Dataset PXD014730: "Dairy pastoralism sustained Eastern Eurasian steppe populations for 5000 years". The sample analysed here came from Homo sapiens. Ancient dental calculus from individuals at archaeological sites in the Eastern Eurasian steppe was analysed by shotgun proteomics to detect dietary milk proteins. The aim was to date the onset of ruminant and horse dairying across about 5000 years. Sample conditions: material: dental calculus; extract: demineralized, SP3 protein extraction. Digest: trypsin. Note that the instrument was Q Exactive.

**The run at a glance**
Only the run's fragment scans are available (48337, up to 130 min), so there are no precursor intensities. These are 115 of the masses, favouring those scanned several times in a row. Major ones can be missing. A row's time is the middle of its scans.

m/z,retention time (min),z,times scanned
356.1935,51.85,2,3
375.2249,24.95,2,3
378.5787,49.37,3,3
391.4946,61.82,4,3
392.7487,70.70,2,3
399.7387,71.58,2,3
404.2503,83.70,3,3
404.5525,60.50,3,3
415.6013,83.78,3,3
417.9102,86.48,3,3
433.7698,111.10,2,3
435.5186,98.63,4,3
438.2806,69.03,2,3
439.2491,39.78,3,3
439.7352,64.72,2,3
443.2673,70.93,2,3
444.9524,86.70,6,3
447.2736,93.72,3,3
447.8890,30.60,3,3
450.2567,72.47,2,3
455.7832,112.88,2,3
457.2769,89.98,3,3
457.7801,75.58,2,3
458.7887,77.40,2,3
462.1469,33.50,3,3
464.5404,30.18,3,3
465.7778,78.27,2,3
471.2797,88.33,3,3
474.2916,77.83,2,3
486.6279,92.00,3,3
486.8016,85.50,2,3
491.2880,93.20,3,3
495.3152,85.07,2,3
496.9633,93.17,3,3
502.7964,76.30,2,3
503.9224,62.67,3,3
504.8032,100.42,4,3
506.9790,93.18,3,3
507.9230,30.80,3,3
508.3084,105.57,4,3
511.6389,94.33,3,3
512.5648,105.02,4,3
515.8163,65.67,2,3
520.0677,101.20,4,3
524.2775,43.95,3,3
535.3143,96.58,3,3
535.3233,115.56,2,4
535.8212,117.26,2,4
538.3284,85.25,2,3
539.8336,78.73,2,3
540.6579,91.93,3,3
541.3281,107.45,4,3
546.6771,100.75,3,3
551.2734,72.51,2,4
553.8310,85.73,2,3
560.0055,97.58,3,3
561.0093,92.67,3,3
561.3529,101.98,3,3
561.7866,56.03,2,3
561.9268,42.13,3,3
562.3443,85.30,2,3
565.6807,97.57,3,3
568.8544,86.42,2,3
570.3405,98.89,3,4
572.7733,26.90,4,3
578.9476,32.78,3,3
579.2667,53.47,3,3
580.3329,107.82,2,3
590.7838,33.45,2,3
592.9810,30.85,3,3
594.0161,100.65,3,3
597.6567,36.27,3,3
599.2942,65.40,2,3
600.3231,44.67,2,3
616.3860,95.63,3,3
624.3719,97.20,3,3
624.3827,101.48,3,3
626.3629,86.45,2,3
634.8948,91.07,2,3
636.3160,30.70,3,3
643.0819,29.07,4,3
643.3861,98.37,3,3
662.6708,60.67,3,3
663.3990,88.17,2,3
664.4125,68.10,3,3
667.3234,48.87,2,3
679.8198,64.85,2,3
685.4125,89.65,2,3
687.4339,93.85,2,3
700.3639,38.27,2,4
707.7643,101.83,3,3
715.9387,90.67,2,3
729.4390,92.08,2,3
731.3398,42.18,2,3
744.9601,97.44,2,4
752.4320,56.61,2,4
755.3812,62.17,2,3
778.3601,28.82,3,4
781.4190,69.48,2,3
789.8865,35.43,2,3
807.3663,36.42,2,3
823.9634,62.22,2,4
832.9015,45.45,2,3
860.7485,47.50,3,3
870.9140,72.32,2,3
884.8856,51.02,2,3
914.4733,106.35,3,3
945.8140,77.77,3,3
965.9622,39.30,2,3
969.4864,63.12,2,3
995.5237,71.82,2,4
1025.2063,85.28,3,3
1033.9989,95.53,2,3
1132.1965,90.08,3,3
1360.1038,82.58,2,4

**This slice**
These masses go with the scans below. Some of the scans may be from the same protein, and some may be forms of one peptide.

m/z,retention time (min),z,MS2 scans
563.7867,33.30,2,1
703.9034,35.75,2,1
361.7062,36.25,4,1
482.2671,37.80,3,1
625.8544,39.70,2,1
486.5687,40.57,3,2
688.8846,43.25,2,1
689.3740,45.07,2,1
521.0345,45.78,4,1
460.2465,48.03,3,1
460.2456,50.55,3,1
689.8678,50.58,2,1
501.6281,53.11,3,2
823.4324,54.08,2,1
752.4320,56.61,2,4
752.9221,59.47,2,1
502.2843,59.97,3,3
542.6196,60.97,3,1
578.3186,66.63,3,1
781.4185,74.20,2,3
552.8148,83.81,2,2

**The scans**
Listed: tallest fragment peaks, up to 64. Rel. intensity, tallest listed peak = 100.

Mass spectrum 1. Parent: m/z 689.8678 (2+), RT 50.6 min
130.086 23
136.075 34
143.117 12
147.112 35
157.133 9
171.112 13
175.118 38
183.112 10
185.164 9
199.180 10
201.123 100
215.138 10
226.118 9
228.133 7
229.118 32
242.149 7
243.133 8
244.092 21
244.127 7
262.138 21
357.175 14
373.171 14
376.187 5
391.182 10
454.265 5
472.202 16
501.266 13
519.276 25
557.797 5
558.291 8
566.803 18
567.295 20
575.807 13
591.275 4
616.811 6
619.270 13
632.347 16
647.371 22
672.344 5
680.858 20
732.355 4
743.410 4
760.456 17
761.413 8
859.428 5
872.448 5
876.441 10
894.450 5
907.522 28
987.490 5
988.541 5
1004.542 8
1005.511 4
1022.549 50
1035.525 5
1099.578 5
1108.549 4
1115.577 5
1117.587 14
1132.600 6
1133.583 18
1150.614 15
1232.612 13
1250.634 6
Annotation:
y1 +K	147.112
y2 +N[Deamidated]	262.138
y3 +E	391.182
y4 +K	519.276
y5 +K	647.371
y6 +L	760.456
y7 +F	907.522
y7^2	454.265
y8 +N[Deamidated]	1022.549
y9 +Q	1150.614
y9^2	575.807
y10^2 +L	632.347
b2 +DL	229.118
b3 +Q	357.175
b4 +N[Deamidated]	472.202
b5 +F	619.270
b6 +L	732.355
b8 +KK	988.541
b9 +E	1117.587
b10 +N[Deamidated]	1232.612
b10^2	616.811
y1-NH3	130.086
y2-H2O	244.127
y3-H2O	373.171
y4-H2O	501.266
y8-H2O	1004.542
y9-H2O	1132.600
y9-NH3	1133.583
y9-H2O^2	566.803
y9-NH3^2	567.295
b9-H2O	1099.578
a2	201.123
a5	591.275
p-H2O^2	680.858
int LQ	242.149
int QN[Deamidated]	244.092
int N[Deamidated]FL	376.187
Best match: DLQN[Deamidated]FLKKEN[Deamidated]K (confidence 99%)
Source protein: Protein S100-A9 (S100A9, P06702)

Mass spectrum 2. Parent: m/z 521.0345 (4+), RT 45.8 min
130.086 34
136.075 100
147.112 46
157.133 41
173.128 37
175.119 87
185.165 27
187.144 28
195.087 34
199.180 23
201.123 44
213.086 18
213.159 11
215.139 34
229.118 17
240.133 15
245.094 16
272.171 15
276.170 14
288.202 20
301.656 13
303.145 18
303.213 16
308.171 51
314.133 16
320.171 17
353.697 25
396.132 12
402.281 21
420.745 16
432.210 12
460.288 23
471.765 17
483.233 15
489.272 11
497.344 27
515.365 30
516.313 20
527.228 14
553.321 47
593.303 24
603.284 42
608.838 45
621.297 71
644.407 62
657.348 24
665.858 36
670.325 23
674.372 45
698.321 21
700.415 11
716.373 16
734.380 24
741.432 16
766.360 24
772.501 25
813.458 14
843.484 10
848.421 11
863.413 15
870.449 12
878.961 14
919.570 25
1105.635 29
Annotation:
y1 +K	147.112
y2 +R	303.213
y3 +V	402.281
y4 +L	515.365
y5 +E	644.407
y6 +K	772.501
y7 +F	919.570
y7^2	460.288
y9 +GE	1105.635
y9^2	553.321
y11^2 +NQ	674.372
b3 +LGH	308.171
b6 +PDT	621.297
b7 +L	734.380
b8 +N	848.421
y1-NH3	130.086
y10-NH3^2	608.838
y11-NH3^2	665.858
y15-NH3^2	878.961
b6-H2O	603.284
b7-H2O	716.373
a6	593.303
int LV-CO	185.165
int TL-CO	187.144
int GH	195.087
int PD	213.086
int LV	213.159
int TL	215.139
int FK	276.170
int PDT	314.133
Best match: LGHPDTLNQGEFKELVRK (confidence 99%)
Source protein: Protein S100-A9 (S100A9, P06702)

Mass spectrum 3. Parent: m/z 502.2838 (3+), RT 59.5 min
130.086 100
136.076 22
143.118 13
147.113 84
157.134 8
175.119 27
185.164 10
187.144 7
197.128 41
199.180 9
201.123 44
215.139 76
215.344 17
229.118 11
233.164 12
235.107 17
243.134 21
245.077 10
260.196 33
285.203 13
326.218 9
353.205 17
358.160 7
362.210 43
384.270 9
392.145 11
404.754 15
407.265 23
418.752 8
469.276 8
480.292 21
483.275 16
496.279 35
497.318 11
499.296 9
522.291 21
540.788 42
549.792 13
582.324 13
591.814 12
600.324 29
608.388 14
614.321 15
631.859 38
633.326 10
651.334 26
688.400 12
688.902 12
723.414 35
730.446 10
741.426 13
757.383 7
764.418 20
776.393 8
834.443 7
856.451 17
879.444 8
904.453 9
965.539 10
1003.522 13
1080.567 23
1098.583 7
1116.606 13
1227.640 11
Annotation:
y1 +K	147.113
y2 +L	260.196
y3 +F	407.265
y4 +N[Deamidated]	522.291
y5 +Q[Deamidated]	651.334
y6 +L	764.418
y7 +D	879.444
y9^2 +RK	582.324
y10^2 +V	631.859
y11^2 +L	688.400
b2 +EL	243.134
b6	741.426
b9 +LQ[Deamidated]N[Deamidated]	1098.583
b9^2	549.792
y1-NH3	130.086
b4-H2O	480.292
b5-H2O	608.388
b6-H2O	723.414
b6-H2O^2	362.210
b7-H2O^2	418.752
b8-H2O	965.539
b8-H2O^2	483.275
b9-H2O	1080.567
b9-H2O^2	540.788
b10-H2O	1227.640
b10-H2O^2	614.321
a2	215.139
p-H2O^3	496.279
int DL-CO	201.123
int DL	229.118
int Q[Deamidated]N[Deamidated]	245.077
int RK	285.203
int DLQ[Deamidated]	358.160
int VRK	384.270
int Q[Deamidated]N[Deamidated]F	392.145
int VRKD	499.296
y11^2 M+1	688.902
Best match: ELVRKDLQ[Deamidated]N[Deamidated]FLK (confidence 99%)
Source protein: Protein S100-A9 (S100A9, P06702)

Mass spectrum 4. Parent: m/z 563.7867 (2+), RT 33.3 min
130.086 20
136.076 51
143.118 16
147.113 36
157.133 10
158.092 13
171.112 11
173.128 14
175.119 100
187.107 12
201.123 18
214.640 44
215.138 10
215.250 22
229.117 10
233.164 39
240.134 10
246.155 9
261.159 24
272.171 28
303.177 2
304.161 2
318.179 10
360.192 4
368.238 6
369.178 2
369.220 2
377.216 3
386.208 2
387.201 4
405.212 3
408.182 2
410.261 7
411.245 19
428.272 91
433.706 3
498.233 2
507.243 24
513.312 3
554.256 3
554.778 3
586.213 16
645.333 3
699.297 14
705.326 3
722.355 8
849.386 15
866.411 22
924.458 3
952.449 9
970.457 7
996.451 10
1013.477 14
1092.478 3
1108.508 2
Annotation: nothing assigned
Best match: unassigned

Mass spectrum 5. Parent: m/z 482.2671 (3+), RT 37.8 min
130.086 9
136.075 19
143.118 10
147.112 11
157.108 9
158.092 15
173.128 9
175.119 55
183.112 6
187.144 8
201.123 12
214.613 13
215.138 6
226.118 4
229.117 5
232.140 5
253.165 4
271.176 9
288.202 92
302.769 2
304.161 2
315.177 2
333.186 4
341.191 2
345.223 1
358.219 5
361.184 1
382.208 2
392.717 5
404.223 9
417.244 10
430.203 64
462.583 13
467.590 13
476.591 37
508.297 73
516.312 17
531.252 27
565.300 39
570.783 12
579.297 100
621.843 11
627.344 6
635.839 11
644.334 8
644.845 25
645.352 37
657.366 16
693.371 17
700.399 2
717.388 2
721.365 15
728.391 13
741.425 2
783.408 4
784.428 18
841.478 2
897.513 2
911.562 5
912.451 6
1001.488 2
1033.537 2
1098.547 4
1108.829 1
Annotation:
y1 +R	175.119
y2 +L	288.202
y3 +Q[Deamidated]	417.244
y4 +V	516.312
y5 +E	645.352
y8^2 +TLR	508.297
y11^2 +GTD	644.845
b3 +RGT	315.177
b3^2	158.092
b4 +D	430.203
b5 +T	531.252
b6 +L	644.334
b10^2	579.297
b11^2 +L	635.839
y1-H2O	157.108
y2-NH3	271.176
y5-H2O	627.344
y6-NH3	784.428
y6-NH3^2	392.717
y7-NH3	897.513
b7-NH3	783.408
b8-NH3	912.451
b10-NH3^2	570.783
p-NH3^3	476.591
int TL-CO	187.144
int EV-CO	201.123
int TL	215.138
int EV	229.117
Best match: RGTDTLREVQ[Deamidated]LR (confidence 99%)
Source protein: Cathepsin G (CTSG, P08311)

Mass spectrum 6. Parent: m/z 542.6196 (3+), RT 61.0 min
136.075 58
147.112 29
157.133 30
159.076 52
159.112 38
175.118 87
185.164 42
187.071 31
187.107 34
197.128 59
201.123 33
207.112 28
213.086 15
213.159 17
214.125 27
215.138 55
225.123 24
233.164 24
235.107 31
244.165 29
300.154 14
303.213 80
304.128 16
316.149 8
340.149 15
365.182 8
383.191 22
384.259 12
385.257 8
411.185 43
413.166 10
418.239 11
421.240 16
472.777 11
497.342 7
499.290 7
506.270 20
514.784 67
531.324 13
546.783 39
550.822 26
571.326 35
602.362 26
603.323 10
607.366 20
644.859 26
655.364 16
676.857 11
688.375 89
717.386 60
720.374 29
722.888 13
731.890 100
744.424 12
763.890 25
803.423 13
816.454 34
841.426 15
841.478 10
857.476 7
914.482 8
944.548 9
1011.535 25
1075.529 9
Annotation:
y1 +R	175.118
y8^2	546.783
y9^2 +L	603.323
y10^2 +F	676.857
y11^2 +S	720.374
y12^2 +S	763.890
b2 +VS	187.107
y8-NH3	1075.529
a2	159.112
Best match: VSSFLPW[Dioxidation]IRTTMR (confidence 45%); or VSSFLPWIRTTM[Dioxidation]R (confidence 40%)
The doubt is over which residue is modified.
Source protein: Cathepsin G (CTSG, P08311)

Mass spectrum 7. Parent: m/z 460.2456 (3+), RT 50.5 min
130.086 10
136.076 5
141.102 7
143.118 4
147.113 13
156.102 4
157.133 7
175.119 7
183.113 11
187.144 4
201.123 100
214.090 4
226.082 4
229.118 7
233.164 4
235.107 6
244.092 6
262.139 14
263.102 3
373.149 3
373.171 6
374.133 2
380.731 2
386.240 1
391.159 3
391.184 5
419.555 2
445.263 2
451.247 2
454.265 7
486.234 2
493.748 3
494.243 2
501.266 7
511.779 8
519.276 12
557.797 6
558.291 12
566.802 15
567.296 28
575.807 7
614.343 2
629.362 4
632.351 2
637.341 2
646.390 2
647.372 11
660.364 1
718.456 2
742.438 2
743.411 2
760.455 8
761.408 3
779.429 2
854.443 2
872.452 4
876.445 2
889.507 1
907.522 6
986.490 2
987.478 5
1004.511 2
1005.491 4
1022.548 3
Same neutral mass as scan 1, at another charge and at about the same time. Shared peaks include scan 1's y4, y5, y6, y7, y7^2, y8, y9^2 and y10^2.
Annotation:
y1 +K	147.113
y2 +N[Deamidated]	262.139
y3 +E	391.184
y4 +K	519.276
y5 +K	647.372
y6 +L	760.455
y6^2	380.731
y7 +F	907.522
y7^2	454.265
y8 +N[Deamidated]	1022.548
y8^2	511.779
y9^2 +Q	575.807
y10^2 +L	632.351
b2 +DL	229.118
y1-NH3	130.086
y3-H2O	373.171
y4-H2O	501.266
y5-H2O	629.362
y6-H2O	742.438
y7-H2O	889.507
y7-H2O^2	445.263
y9-H2O^2	566.802
y9-NH3^2	567.296
a2	201.123
int N[Deamidated]F-CO	235.107
int QN[Deamidated]	244.092
int N[Deamidated]F	263.102
int KKE	386.240
int QN[Deamidated]F	391.159
Best match: DLQN[Deamidated]FLKKEN[Deamidated]K (confidence 98%)
Source protein: Protein S100-A9 (S100A9, P06702)

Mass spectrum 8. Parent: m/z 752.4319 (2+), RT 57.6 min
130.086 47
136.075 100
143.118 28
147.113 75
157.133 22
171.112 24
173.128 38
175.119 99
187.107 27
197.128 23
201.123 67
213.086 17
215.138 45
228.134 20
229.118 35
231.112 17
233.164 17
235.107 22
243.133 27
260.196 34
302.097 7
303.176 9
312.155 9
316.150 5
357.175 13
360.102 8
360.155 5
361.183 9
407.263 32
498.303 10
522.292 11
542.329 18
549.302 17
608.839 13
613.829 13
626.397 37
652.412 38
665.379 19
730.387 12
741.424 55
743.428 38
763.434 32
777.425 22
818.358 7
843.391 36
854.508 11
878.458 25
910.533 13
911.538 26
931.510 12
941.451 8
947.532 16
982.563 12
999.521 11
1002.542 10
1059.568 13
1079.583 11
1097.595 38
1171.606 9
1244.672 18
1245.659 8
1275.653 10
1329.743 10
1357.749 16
Compared with scan 3, this peptide measures about 0.98 Da lighter. The peaks in common include scan 3's b2, b6, y1, y2, y3 and y4. Moved by the same mass, divided by the ion's charge: that scan's b9 to 1097.595, b9^2 to 549.302, y6 to 763.434, y7 to 878.458.
Annotation:
y1 +K	147.113
y2 +L	260.196
y3 +F	407.263
y4 +N[Deamidated]	522.292
y6 +LQ	763.434
y7 +D	878.458
b2 +EL	243.133
b4 +VR	498.303
b5 +K	626.397
b6 +D	741.424
b7 +L	854.508
b8 +Q	982.563
b9 +N[Deamidated]	1097.595
b9^2	549.302
b10 +F	1244.672
b11 +L	1357.749
y1-NH3	130.086
b9-H2O	1079.583
b10-H2O^2	613.829
a2	215.138
a11	1329.743
p-H2O^2	743.428
int DLQ	357.175
Best match: ELVRKDLQN[Deamidated]FLK (confidence 99%)
Source protein: Protein S100-A9 (S100A9, P06702)

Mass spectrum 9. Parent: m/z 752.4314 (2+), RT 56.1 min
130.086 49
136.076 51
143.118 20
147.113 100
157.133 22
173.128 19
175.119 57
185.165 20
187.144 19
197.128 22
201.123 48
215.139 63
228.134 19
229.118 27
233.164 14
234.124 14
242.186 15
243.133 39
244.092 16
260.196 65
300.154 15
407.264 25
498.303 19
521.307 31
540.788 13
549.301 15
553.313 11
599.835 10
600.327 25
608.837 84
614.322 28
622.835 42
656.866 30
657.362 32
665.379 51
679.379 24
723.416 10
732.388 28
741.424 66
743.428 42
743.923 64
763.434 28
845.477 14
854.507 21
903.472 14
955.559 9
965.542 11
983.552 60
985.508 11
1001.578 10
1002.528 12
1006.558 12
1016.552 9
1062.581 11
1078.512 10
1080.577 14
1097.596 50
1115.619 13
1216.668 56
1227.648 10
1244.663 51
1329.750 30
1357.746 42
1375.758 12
Same precursor as scan 8. A modification may sit on another residue here, which would move the fragments between the two sites. The peaks in common include scan 8's b9, b9^2, b10, b11, y1, y2, y3 and y6.
Annotation:
y1 +K	147.113
y2 +L	260.196
y3 +F	407.264
y4 +N	521.307
y6 +LQ[Deamidated]	763.434
y8 +KD	1006.558
b2 +EL	243.133
b4 +VR	498.303
b6 +KD	741.424
b7 +L	854.507
b8 +Q[Deamidated]	983.552
b9 +N	1097.596
b9^2	549.301
b10 +F	1244.663
b10^2	622.835
b11 +L	1357.746
b11^2	679.379
y1-NH3	130.086
y2-H2O	242.186
b6-H2O	723.416
b8-H2O	965.542
b9-NH3	1080.577
b9-NH3^2	540.788
b10-NH3^2	614.322
a2	215.139
a8	955.559
a10	1216.668
a11	1329.750
p-H2O^2	743.428
p-NH3^2	743.923
int DL-CO	201.123
int DL	229.118
int Q[Deamidated]N	244.092
Best match: ELVRKDLQ[Deamidated]NFLK (confidence 99%)
Source protein: Protein S100-A9 (S100A9, P06702)

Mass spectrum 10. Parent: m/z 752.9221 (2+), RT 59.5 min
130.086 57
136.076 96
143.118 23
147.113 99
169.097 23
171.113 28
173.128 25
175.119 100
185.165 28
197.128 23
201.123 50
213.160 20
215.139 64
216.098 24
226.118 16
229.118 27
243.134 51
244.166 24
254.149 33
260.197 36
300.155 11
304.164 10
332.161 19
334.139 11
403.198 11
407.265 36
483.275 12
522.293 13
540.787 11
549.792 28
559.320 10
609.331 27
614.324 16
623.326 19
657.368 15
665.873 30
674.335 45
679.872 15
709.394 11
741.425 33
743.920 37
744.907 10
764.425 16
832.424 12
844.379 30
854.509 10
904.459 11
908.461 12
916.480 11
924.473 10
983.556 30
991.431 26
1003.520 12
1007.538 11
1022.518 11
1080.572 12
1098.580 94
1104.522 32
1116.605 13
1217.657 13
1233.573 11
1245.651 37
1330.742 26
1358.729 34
The same neutral mass as scan 3, at another charge and at about the same time. Shared peaks include that scan's b6, b9, b9^2, y1, y2, y3, y4 and y6.
Annotation:
y1 +K	147.113
y2 +L	260.197
y3 +F	407.265
y4 +N[Deamidated]	522.293
y6 +LQ[Deamidated]	764.425
y8 +KD	1007.538
b2 +EL	243.134
b6	741.425
b7 +L	854.509
b8 +Q[Deamidated]	983.556
b9 +N[Deamidated]	1098.580
b9^2	549.792
b10 +F	1245.651
b10^2	623.326
b11 +L	1358.729
b11^2	679.872
y1-NH3	130.086
b8-H2O^2	483.275
b9-H2O	1080.572
b9-H2O^2	540.787
b10-H2O^2	614.324
a2	215.139
a10	1217.657
a11	1330.742
p-H2O^2	743.920
int LV-CO	185.165
int DL-CO	201.123
int LV	213.160
int DL	229.118
Best match: ELVRKDLQ[Deamidated]N[Deamidated]FLK (confidence 99%)
Source protein: Protein S100-A9 (S100A9, P06702)

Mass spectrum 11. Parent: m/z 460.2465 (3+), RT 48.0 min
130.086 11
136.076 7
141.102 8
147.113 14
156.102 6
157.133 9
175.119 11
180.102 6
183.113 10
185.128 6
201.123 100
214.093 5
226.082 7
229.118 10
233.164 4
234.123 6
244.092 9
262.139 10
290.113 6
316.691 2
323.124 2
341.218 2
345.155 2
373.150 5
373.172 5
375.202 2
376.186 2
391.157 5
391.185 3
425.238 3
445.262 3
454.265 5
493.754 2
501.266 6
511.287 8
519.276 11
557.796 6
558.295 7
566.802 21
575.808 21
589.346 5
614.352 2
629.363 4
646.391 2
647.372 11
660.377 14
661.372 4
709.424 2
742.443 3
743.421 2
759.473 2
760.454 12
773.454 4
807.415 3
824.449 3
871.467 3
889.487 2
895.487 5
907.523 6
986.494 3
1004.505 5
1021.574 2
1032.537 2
The same precursor as scan 7, but 3 min earlier. A modification may sit on another residue here, which would move the fragments between the two sites. Shared peaks include that scan's y2, y3, y4, y5, y6, y7, y7^2 and y9^2.
Annotation:
y1 +K	147.113
y2 +N[Deamidated]	262.139
y3 +E	391.185
y4 +K	519.276
y5 +K	647.372
y6 +L	760.454
y7 +F	907.523
y7^2	454.265
y8 +N	1021.574
y8^2	511.287
y9^2 +Q[Deamidated]	575.808
b2 +DL	229.118
y1-NH3	130.086
y3-H2O	373.172
y4-H2O	501.266
y5-H2O	629.363
y6-H2O	742.443
y7-H2O^2	445.262
y9-H2O^2	566.802
a2	201.123
int Q[Deamidated]N	244.092
int NFL	375.202
int Q[Deamidated]NF	391.157
Best match: DLQ[Deamidated]NFLKKEN[Deamidated]K (confidence 98%)
Source protein: Protein S100-A9 (S100A9, P06702)

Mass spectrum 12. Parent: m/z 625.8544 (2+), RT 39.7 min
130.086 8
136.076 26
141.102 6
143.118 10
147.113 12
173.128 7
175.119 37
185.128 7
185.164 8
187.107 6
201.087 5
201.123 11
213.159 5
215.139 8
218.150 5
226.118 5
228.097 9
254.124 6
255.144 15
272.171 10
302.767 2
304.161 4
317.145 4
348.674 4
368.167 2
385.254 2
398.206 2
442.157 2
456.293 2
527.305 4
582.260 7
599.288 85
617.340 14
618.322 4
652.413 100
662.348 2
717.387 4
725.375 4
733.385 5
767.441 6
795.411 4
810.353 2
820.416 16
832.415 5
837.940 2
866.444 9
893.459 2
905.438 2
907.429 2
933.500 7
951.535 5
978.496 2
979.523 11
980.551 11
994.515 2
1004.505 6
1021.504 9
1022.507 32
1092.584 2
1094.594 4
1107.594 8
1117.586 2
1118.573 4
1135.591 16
Annotation:
y1 +R	175.119
y2 +P	272.171
y3 +L	385.254
y4 +A	456.293
y6 +PV	652.413
y7 +N[Deamidated]	767.441
y9 +NV	980.551
b5	599.288
b6^2 +P	348.674
b7 +V	795.411
b7^2	398.206
b8 +A	866.444
b9 +L	979.523
y2-NH3	255.144
b2-NH3	254.124
b3-NH3	368.167
b5-NH3	582.260
a9	951.535
p-NH3^2	617.340
int AL	185.128
Best match: NRNVN[Deamidated]PVALPR (confidence 99%)
Source protein: Cathepsin G (CTSG, P08311)

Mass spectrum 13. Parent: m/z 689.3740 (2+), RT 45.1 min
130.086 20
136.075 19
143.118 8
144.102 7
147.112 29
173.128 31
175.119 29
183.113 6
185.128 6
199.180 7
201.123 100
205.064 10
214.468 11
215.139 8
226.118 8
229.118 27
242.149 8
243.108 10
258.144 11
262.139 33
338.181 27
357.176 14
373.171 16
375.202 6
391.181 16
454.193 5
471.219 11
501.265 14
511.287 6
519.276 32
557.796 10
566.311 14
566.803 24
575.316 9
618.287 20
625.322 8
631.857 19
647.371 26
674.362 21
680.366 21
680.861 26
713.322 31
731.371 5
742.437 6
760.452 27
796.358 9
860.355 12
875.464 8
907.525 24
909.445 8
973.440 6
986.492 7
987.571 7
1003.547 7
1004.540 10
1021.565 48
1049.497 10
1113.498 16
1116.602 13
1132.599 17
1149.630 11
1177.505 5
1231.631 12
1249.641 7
Compared with scan 7, the neutral mass is about 0.98 Da lighter. The peaks in common include that scan's b2, y1, y2, y3, y4, y5, y6 and y7. Moved by the same mass, divided by the ion's charge: that scan's y8 to 1021.565, y8^2 to 511.287, y9^2 to 575.316, y10^2 to 631.857.
Annotation:
y1 +K	147.112
y2 +N[Deamidated]	262.139
y3 +E	391.181
y4 +K	519.276
y5 +K	647.371
y6 +L	760.452
y7 +F	907.525
y8 +N	1021.565
y8^2	511.287
y9 +Q	1149.630
y9^2	575.316
y10^2 +L	631.857
b2 +DL	229.118
b3 +Q	357.176
b4 +N	471.219
b5 +F	618.287
b6 +L	731.371
b9 +KKE	1116.602
b10 +N[Deamidated]	1231.631
y1-NH3	130.086
y3-H2O	373.171
y4-H2O	501.265
y6-H2O	742.437
y8-H2O	1003.547
y8-NH3	1004.540
y9-NH3	1132.599
y9-H2O^2	566.311
y9-NH3^2	566.803
b4-NH3	454.193
a2	201.123
p-H2O^2	680.366
p-NH3^2	680.861
int LQ	242.149
int QN	243.108
int KE	258.144
int NFL	375.202
Best match: DLQNFLKKEN[Deamidated]K (confidence 99%)
Source protein: Protein S100-A9 (S100A9, P06702)

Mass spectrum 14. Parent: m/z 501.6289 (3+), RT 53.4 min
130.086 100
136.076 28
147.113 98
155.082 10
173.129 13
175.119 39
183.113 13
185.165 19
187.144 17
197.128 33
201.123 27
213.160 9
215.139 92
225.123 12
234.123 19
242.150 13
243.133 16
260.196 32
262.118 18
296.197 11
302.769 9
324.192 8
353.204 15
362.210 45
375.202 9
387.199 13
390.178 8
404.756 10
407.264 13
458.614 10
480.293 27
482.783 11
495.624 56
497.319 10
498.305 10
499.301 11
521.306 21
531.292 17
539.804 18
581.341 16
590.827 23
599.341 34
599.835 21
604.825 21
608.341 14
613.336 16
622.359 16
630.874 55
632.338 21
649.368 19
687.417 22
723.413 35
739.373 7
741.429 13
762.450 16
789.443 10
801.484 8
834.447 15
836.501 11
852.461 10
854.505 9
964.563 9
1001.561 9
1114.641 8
Compared with scan 9, the neutral mass is about 0.98 Da lighter. Shared peaks include scan 9's b2, b4, b6, b7, y1, y2, y3 and y4. Moved by the same mass: scan 9's y6 to 762.450.
Annotation:
y1 +K	147.113
y2 +L	260.196
y3 +F	407.264
y4 +N	521.306
y5 +Q	649.368
y6 +L	762.450
y9^2 +RKD	581.341
y10^2 +V	630.874
y11^2 +L	687.417
y11^3	458.614
b2 +EL	243.133
b4 +VR	498.305
b6 +KD	741.429
b7 +L	854.505
y1-NH3	130.086
y5-NH3	632.338
y10-NH3^2	622.359
b2-H2O	225.123
b3-H2O	324.192
b4-H2O	480.293
b6-H2O	723.413
b6-H2O^2	362.210
b7-H2O	836.501
b8-H2O	964.563
b8-H2O^2	482.783
b9-H2O^2	539.804
b10-H2O^2	613.336
a2	215.139
p-H2O^3	495.624
int LV-CO	185.165
int LV	213.160
int NF-CO	234.123
int LQ	242.150
int NF	262.118
int NFL	375.202
int QNF	390.178
int VRKD	499.301
Best match: ELVRKDLQNFLK (confidence 99%)
Source protein: Protein S100-A9 (S100A9, P06702)

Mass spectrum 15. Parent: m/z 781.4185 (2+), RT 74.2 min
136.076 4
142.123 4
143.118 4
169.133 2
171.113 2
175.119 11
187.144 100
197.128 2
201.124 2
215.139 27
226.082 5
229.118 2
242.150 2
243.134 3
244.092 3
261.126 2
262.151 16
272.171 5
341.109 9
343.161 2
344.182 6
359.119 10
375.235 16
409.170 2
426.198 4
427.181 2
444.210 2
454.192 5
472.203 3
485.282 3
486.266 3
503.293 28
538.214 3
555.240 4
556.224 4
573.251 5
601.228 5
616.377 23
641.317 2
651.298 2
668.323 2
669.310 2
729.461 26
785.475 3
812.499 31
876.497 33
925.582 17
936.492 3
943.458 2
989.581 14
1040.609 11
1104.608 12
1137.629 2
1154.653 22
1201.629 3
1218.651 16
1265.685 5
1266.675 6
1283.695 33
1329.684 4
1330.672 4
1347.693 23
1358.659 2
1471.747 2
Annotation:
y1 +R	175.119
y2 +S	262.151
y3 +L	375.235
y4 +Q	503.293
y5 +L	616.377
y6 +L	729.461
y7 +M[Oxidation]	876.497
y8 +I	989.581
y9 +D	1104.608
y10 +N	1218.651
y11 +Q[Deamidated]	1347.693
b2 +TI	215.139
b3 +Q[Deamidated]	344.182
b5 +ND	573.251
y4-H2O	485.282
y4-NH3	486.266
y7-CH4SO	812.499
y8-CH4SO	925.582
y9-CH4SO	1040.609
y10-CH4SO	1154.653
y10-NH3	1201.629
y11-CH4SO	1283.695
y11-H2O	1329.684
y11-NH3	1330.672
b2-H2O	197.128
b5-H2O	555.240
b5-NH3	556.224
b6-H2O	668.323
b6-NH3	669.310
a2	187.144
int LS	201.124
int DI	229.118
int LQ	242.150
int IQ[Deamidated]	243.134
int Q[Deamidated]N	244.092
int IM[Oxidation]	261.126
int NDI	343.161
int Q[Deamidated]ND	359.119
int IQ[Deamidated]ND	472.203
Best match: TIQ[Deamidated]NDIM[Oxidation]LLQLSR (confidence 99%)
Source protein: Cathepsin G (CTSG, P08311)

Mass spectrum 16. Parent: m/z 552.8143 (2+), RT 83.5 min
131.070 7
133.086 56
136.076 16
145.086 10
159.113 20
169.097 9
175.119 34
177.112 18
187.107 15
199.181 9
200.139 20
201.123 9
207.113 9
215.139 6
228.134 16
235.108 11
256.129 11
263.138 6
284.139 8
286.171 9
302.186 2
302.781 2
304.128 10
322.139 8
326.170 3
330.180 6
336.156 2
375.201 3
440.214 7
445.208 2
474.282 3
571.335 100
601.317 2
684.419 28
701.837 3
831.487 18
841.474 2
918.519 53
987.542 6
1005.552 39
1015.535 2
Annotation:
y1 +R	175.119
y3 +WI	474.282
y4 +P	571.335
y4^2	286.171
y5 +L	684.419
y6 +F	831.487
y7 +S	918.519
y8 +S	1005.552
b2 +VS	187.107
y8-H2O	987.542
b2-H2O	169.097
b3-H2O	256.129
a2	159.113
int SF-CO	207.113
int SF	235.108
int PW	284.139
int SSF-H2O	304.128
int SSF	322.139
Best match: VSSFLPWIR (confidence 99%)
Source protein: Cathepsin G (CTSG, P08311)

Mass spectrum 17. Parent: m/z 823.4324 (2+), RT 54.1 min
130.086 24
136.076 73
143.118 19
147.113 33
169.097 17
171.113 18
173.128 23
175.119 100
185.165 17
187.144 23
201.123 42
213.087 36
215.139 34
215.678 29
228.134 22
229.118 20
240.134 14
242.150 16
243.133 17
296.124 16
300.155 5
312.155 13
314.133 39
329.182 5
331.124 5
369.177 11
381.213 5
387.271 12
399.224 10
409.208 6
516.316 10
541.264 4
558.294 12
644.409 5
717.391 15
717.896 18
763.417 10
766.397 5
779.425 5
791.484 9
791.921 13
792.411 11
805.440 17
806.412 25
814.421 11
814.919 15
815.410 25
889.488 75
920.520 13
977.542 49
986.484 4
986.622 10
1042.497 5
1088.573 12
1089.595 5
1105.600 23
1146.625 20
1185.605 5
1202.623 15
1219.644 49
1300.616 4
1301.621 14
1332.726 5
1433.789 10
Annotation:
y1 +R	175.119
y3 +LV	387.271
y4 +E	516.316
y5 +K	644.409
y6 +F	791.484
y7 +E	920.520
y8 +G	977.542
y9 +Q	1105.600
y10 +N	1219.644
y11 +L	1332.726
y12^2 +T	717.391
b2 +PD	213.087
b3 +T	314.133
b5 +LN	541.264
y9-NH3	1088.573
y10-NH3	1202.623
y13-NH3^2	766.397
b3-H2O	296.124
b4-H2O	409.208
p-H2O^2	814.421
p-NH3^2	814.919
int TLN	329.182
y12^2 M+1	717.896
Best match: PDTLNQGEFKELVR (confidence 99%)
Source protein: Protein S100-A9 (S100A9, P06702)

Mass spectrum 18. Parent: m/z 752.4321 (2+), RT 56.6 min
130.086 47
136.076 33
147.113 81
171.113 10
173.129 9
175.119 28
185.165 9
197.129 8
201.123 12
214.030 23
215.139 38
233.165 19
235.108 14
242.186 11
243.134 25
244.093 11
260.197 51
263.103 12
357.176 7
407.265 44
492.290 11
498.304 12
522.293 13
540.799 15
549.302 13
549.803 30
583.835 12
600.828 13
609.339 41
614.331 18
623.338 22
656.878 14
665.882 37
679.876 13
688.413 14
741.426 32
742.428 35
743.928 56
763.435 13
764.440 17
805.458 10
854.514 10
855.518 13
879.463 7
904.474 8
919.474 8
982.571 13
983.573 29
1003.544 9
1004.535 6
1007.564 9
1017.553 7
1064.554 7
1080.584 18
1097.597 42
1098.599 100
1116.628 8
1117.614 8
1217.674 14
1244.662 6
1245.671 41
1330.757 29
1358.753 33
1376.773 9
The same precursor as scan 8. Shared peaks include scan 8's b9, b9^2, b10, y1, y2, y3, y4 and y6.
Annotation:
y1 +K	147.113
y2 +L	260.197
y3 +F	407.265
y4 +N[Deamidated]	522.293
y6 +LQ	763.435
b2 +EL	243.134
b4 +VR	498.304
b6 +KD	741.426
b7 +L	854.514
b8 +Q	982.571
b9 +N[Deamidated]	1097.597
b9^2	549.302
b10 +F	1244.662
y1-NH3	130.086
y2-H2O	242.186
a2	215.139
int DLQ	357.176
Best match: ELVRKDLQN[Deamidated]FLK (confidence 99%)
Source protein: Protein S100-A9 (S100A9, P06702)

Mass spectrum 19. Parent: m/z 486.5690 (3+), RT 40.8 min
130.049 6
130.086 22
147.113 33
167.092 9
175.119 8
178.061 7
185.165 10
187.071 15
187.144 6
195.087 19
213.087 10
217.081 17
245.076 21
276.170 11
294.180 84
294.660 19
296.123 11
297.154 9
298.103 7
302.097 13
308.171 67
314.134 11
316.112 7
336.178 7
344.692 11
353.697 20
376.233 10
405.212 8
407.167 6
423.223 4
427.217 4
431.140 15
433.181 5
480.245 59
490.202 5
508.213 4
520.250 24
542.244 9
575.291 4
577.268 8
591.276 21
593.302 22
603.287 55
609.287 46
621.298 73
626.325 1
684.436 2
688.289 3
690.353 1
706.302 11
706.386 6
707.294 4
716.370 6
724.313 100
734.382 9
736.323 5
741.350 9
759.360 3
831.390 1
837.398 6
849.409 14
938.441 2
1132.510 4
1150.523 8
Against scan 2, the neutral mass is about 623.42 Da lighter. The peaks in common include that scan's b3, b6, b7 and y1.
Annotation:
y1 +K	147.113
y2 +F	294.180
y3 +E	423.223
y4 +G	480.245
y5 +Q[Deamidated]	609.287
y6 +N[Deamidated]	724.313
y7 +L	837.398
y8 +T	938.441
y10 +PD	1150.523
b3 +LGH	308.171
b5 +PD	520.250
b6 +T	621.298
b7 +L	734.382
b8 +N[Deamidated]	849.409
y1-NH3	130.086
y2-H2O	276.170
y3-H2O	405.212
y5-H2O	591.276
y6-H2O	706.302
y10-H2O	1132.510
b6-H2O	603.287
b7-H2O	716.370
b8-H2O	831.390
a6	593.302
a7	706.386
int GH-CO	167.092
int Q[Deamidated]G	187.071
int GH	195.087
int PD	213.087
int DT	217.081
int N[Deamidated]Q[Deamidated]	245.076
int PDT-H2O	296.123
int Q[Deamidated]GE-H2O	298.103
int N[Deamidated]Q[Deamidated]G	302.097
int PDT	314.134
int Q[Deamidated]GE	316.112
int GHPD	407.167
int PDTL	427.217
int N[Deamidated]Q[Deamidated]GE	431.140
int PDTLN[Deamidated]	542.244
Best match: LGHPDTLN[Deamidated]Q[Deamidated]GEFK (confidence 99%)
Source protein: Protein S100-A9 (S100A9, P06702)

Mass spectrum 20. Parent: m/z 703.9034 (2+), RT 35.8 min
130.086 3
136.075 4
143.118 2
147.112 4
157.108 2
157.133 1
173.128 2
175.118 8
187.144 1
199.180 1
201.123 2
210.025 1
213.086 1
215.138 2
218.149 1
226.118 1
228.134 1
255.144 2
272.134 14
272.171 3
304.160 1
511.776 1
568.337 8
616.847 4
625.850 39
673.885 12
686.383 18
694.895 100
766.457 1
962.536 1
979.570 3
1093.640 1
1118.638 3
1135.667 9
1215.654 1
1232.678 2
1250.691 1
Annotation:
y1 +R	175.118
y2 +P	272.171
y7	766.457
y9 +NV	979.570
y10 +R	1135.667
y10^2	568.337
y11 +N[Deamidated]	1250.691
y11^2	625.850
b2 +RN[Deamidated]	272.134
b9^2	511.776
b11 +LP	1232.678
b11^2	616.847
y1-H2O	157.108
y2-NH3	255.144
y9-NH3	962.536
y10-NH3	1118.638
b11-NH3	1215.654
p-H2O^2	694.895
Best match: RN[Deamidated]RNVNPVALPR (confidence 99%)
Source protein: Cathepsin G (CTSG, P08311)

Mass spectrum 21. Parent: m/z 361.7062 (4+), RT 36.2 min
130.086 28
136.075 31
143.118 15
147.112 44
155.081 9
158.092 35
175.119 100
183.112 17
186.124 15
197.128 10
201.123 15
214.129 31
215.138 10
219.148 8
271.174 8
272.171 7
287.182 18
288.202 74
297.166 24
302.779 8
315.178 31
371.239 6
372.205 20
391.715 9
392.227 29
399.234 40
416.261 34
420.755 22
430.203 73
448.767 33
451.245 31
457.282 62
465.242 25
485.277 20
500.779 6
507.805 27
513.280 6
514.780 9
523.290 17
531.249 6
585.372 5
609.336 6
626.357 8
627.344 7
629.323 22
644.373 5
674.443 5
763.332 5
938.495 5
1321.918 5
Compared with scan 5, this peptide measures about 0.98 Da lighter. The peaks in common include scan 5's b3, b3^2, b4, b5, y1 and y2. Moved by the same mass, divided by the ion's charge: scan 5's y3 to 416.261, y5 to 644.373, y8^2 to 507.805.
Annotation:
y1 +R	175.119
y2 +L	288.202
y3 +Q	416.261
y5 +EV	644.373
y7^2 +LR	457.282
y8^2 +T	507.805
b2 +RG	214.129
b3 +T	315.178
b3^2	158.092
b4 +D	430.203
b5 +T	531.249
b8^2 +LRE	465.242
b9^2 +V	514.780
y2-NH3	271.174
y3-NH3	399.234
y5-H2O	626.357
y5-NH3	627.344
y6-NH3^2	392.227
y7-NH3^2	448.767
b3-H2O	297.166
b7-H2O^2	391.715
a3	287.182
int TL-H2O	197.128
int TL	215.138
int TLR	371.239
int REVQ	513.280
Best match: RGTDTLREVQLR (confidence 99%)
Source protein: Cathepsin G (CTSG, P08311)

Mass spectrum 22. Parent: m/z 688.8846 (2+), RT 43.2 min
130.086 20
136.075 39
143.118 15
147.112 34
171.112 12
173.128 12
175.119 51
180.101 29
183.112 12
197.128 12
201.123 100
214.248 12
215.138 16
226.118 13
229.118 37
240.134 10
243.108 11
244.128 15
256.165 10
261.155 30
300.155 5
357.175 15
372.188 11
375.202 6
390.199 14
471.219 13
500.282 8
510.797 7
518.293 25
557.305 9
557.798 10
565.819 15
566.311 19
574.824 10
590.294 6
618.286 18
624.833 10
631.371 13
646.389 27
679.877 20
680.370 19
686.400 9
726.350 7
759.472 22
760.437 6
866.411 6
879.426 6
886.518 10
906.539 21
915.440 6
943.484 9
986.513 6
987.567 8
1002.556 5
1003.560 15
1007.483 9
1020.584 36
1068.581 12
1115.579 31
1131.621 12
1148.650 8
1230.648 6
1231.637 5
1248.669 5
Against scan 13, the neutral mass is about 0.98 Da lighter. Recurring here: scan 13's b2, b3, b4, b5 and y1. Shifted by that mass: that scan's b10 to 1230.648, y2 to 261.155, y3 to 390.199, y4 to 518.293, y5 to 646.389.
Annotation:
y1 +K	147.112
y2 +N	261.155
y3 +E	390.199
y4 +K	518.293
y5 +K	646.389
y6 +L	759.472
y7 +F	906.539
y8 +N	1020.584
y8^2	510.797
y9 +Q	1148.650
y9^2	574.824
y10^2 +L	631.371
b2 +DL	229.118
b3 +Q	357.175
b4 +N	471.219
b5 +F	618.286
b8 +LKK	987.567
b10 +EN	1230.648
y1-NH3	130.086
y2-NH3	244.128
y3-H2O	372.188
y4-H2O	500.282
y8-NH3	1003.560
y9-NH3	1131.621
y9-H2O^2	565.819
y9-NH3^2	566.311
a2	201.123
a5	590.294
p-H2O^2	679.877
p-NH3^2	680.370
int QN	243.108
int NFL	375.202
Best match: DLQNFLKKENK (confidence 99%)
Source protein: Protein S100-A9 (S100A9, P06702)

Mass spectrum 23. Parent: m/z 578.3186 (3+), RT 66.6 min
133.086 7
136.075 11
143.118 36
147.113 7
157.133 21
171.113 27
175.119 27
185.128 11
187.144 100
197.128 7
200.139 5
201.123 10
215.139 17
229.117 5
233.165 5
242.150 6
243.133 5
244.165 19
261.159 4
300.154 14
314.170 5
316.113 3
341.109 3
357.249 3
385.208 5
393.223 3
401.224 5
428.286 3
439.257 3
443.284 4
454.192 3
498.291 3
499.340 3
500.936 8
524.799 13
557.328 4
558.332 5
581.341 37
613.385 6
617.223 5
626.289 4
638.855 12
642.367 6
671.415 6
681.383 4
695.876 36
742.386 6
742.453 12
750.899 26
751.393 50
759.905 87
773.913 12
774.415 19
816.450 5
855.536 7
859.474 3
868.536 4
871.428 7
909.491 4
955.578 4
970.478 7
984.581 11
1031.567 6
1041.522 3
Annotation:
y1 +R	175.119
y7^2	443.284
y8^2 +M[Dioxidation]	524.799
y9^2 +I	581.341
y10^2 +D	638.855
y11^2 +N	695.876
y12^2 +Q	759.905
y13^2 +I	816.450
b2 +TI	215.139
y3-NH3	401.224
y5-NH3	642.367
y7-NH3	868.536
y8-NH3	1031.567
y12-H2O^2	750.899
y12-NH3^2	751.393
b2-H2O	197.128
a2	187.144
int LS	201.123
int DI	229.117
int IQ	242.150
Best match: TIQNDIM[Dioxidation]LLQLSRR (confidence 90%)
Source protein: Cathepsin G (CTSG, P08311)

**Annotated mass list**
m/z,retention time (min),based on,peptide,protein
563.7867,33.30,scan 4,no label,-
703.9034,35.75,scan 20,RN[Deamidated]RNVNPVALPR,CTSG
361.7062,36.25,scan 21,RGTDTLREVQLR,CTSG
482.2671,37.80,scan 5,RGTDTLREVQ[Deamidated]LR,CTSG
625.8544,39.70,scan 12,NRNVN[Deamidated]PVALPR,CTSG
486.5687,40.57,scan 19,LGHPDTLN[Deamidated]Q[Deamidated]GEFK,S100A9
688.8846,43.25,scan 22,DLQNFLKKENK,S100A9
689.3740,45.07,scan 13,DLQNFLKKEN[Deamidated]K,S100A9
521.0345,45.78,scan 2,LGHPDTLNQGEFKELVRK,S100A9
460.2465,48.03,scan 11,DLQ[Deamidated]NFLKKEN[Deamidated]K,S100A9
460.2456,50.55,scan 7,DLQN[Deamidated]FLKKEN[Deamidated]K,S100A9
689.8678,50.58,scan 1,DLQN[Deamidated]FLKKEN[Deamidated]K,S100A9
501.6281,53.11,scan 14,ELVRKDLQNFLK,S100A9
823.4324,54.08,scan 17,PDTLNQGEFKELVR,S100A9
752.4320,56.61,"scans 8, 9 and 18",ELVRKDLQN[Deamidated]FLK,S100A9
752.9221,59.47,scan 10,ELVRKDLQ[Deamidated]N[Deamidated]FLK,S100A9
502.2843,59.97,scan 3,ELVRKDLQ[Deamidated]N[Deamidated]FLK,S100A9
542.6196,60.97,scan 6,VSSFLPW[Dioxidation]IRTTMR (site uncertain),CTSG
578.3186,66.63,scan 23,TIQNDIM[Dioxidation]LLQLSRR,CTSG
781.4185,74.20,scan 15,TIQ[Deamidated]NDIM[Oxidation]LLQLSR,CTSG
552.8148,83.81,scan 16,VSSFLPWIR,CTSG

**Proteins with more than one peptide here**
- Scans 1, 2, 3, 7, 8, 9, 10, 11, 13, 14, 17, 18, 19 and 22: 5 peptides of Protein S100-A9 (S100A9, P06702). These scans cover residues 26-54 of its 114 residues.
- Scans 5, 6, 12, 15, 16, 20, 21 and 23: 7 peptides of Cathepsin G (CTSG, P08311). These scans cover residues 104-117, 120-131, 154-165 and 231-243 of its 255 residues.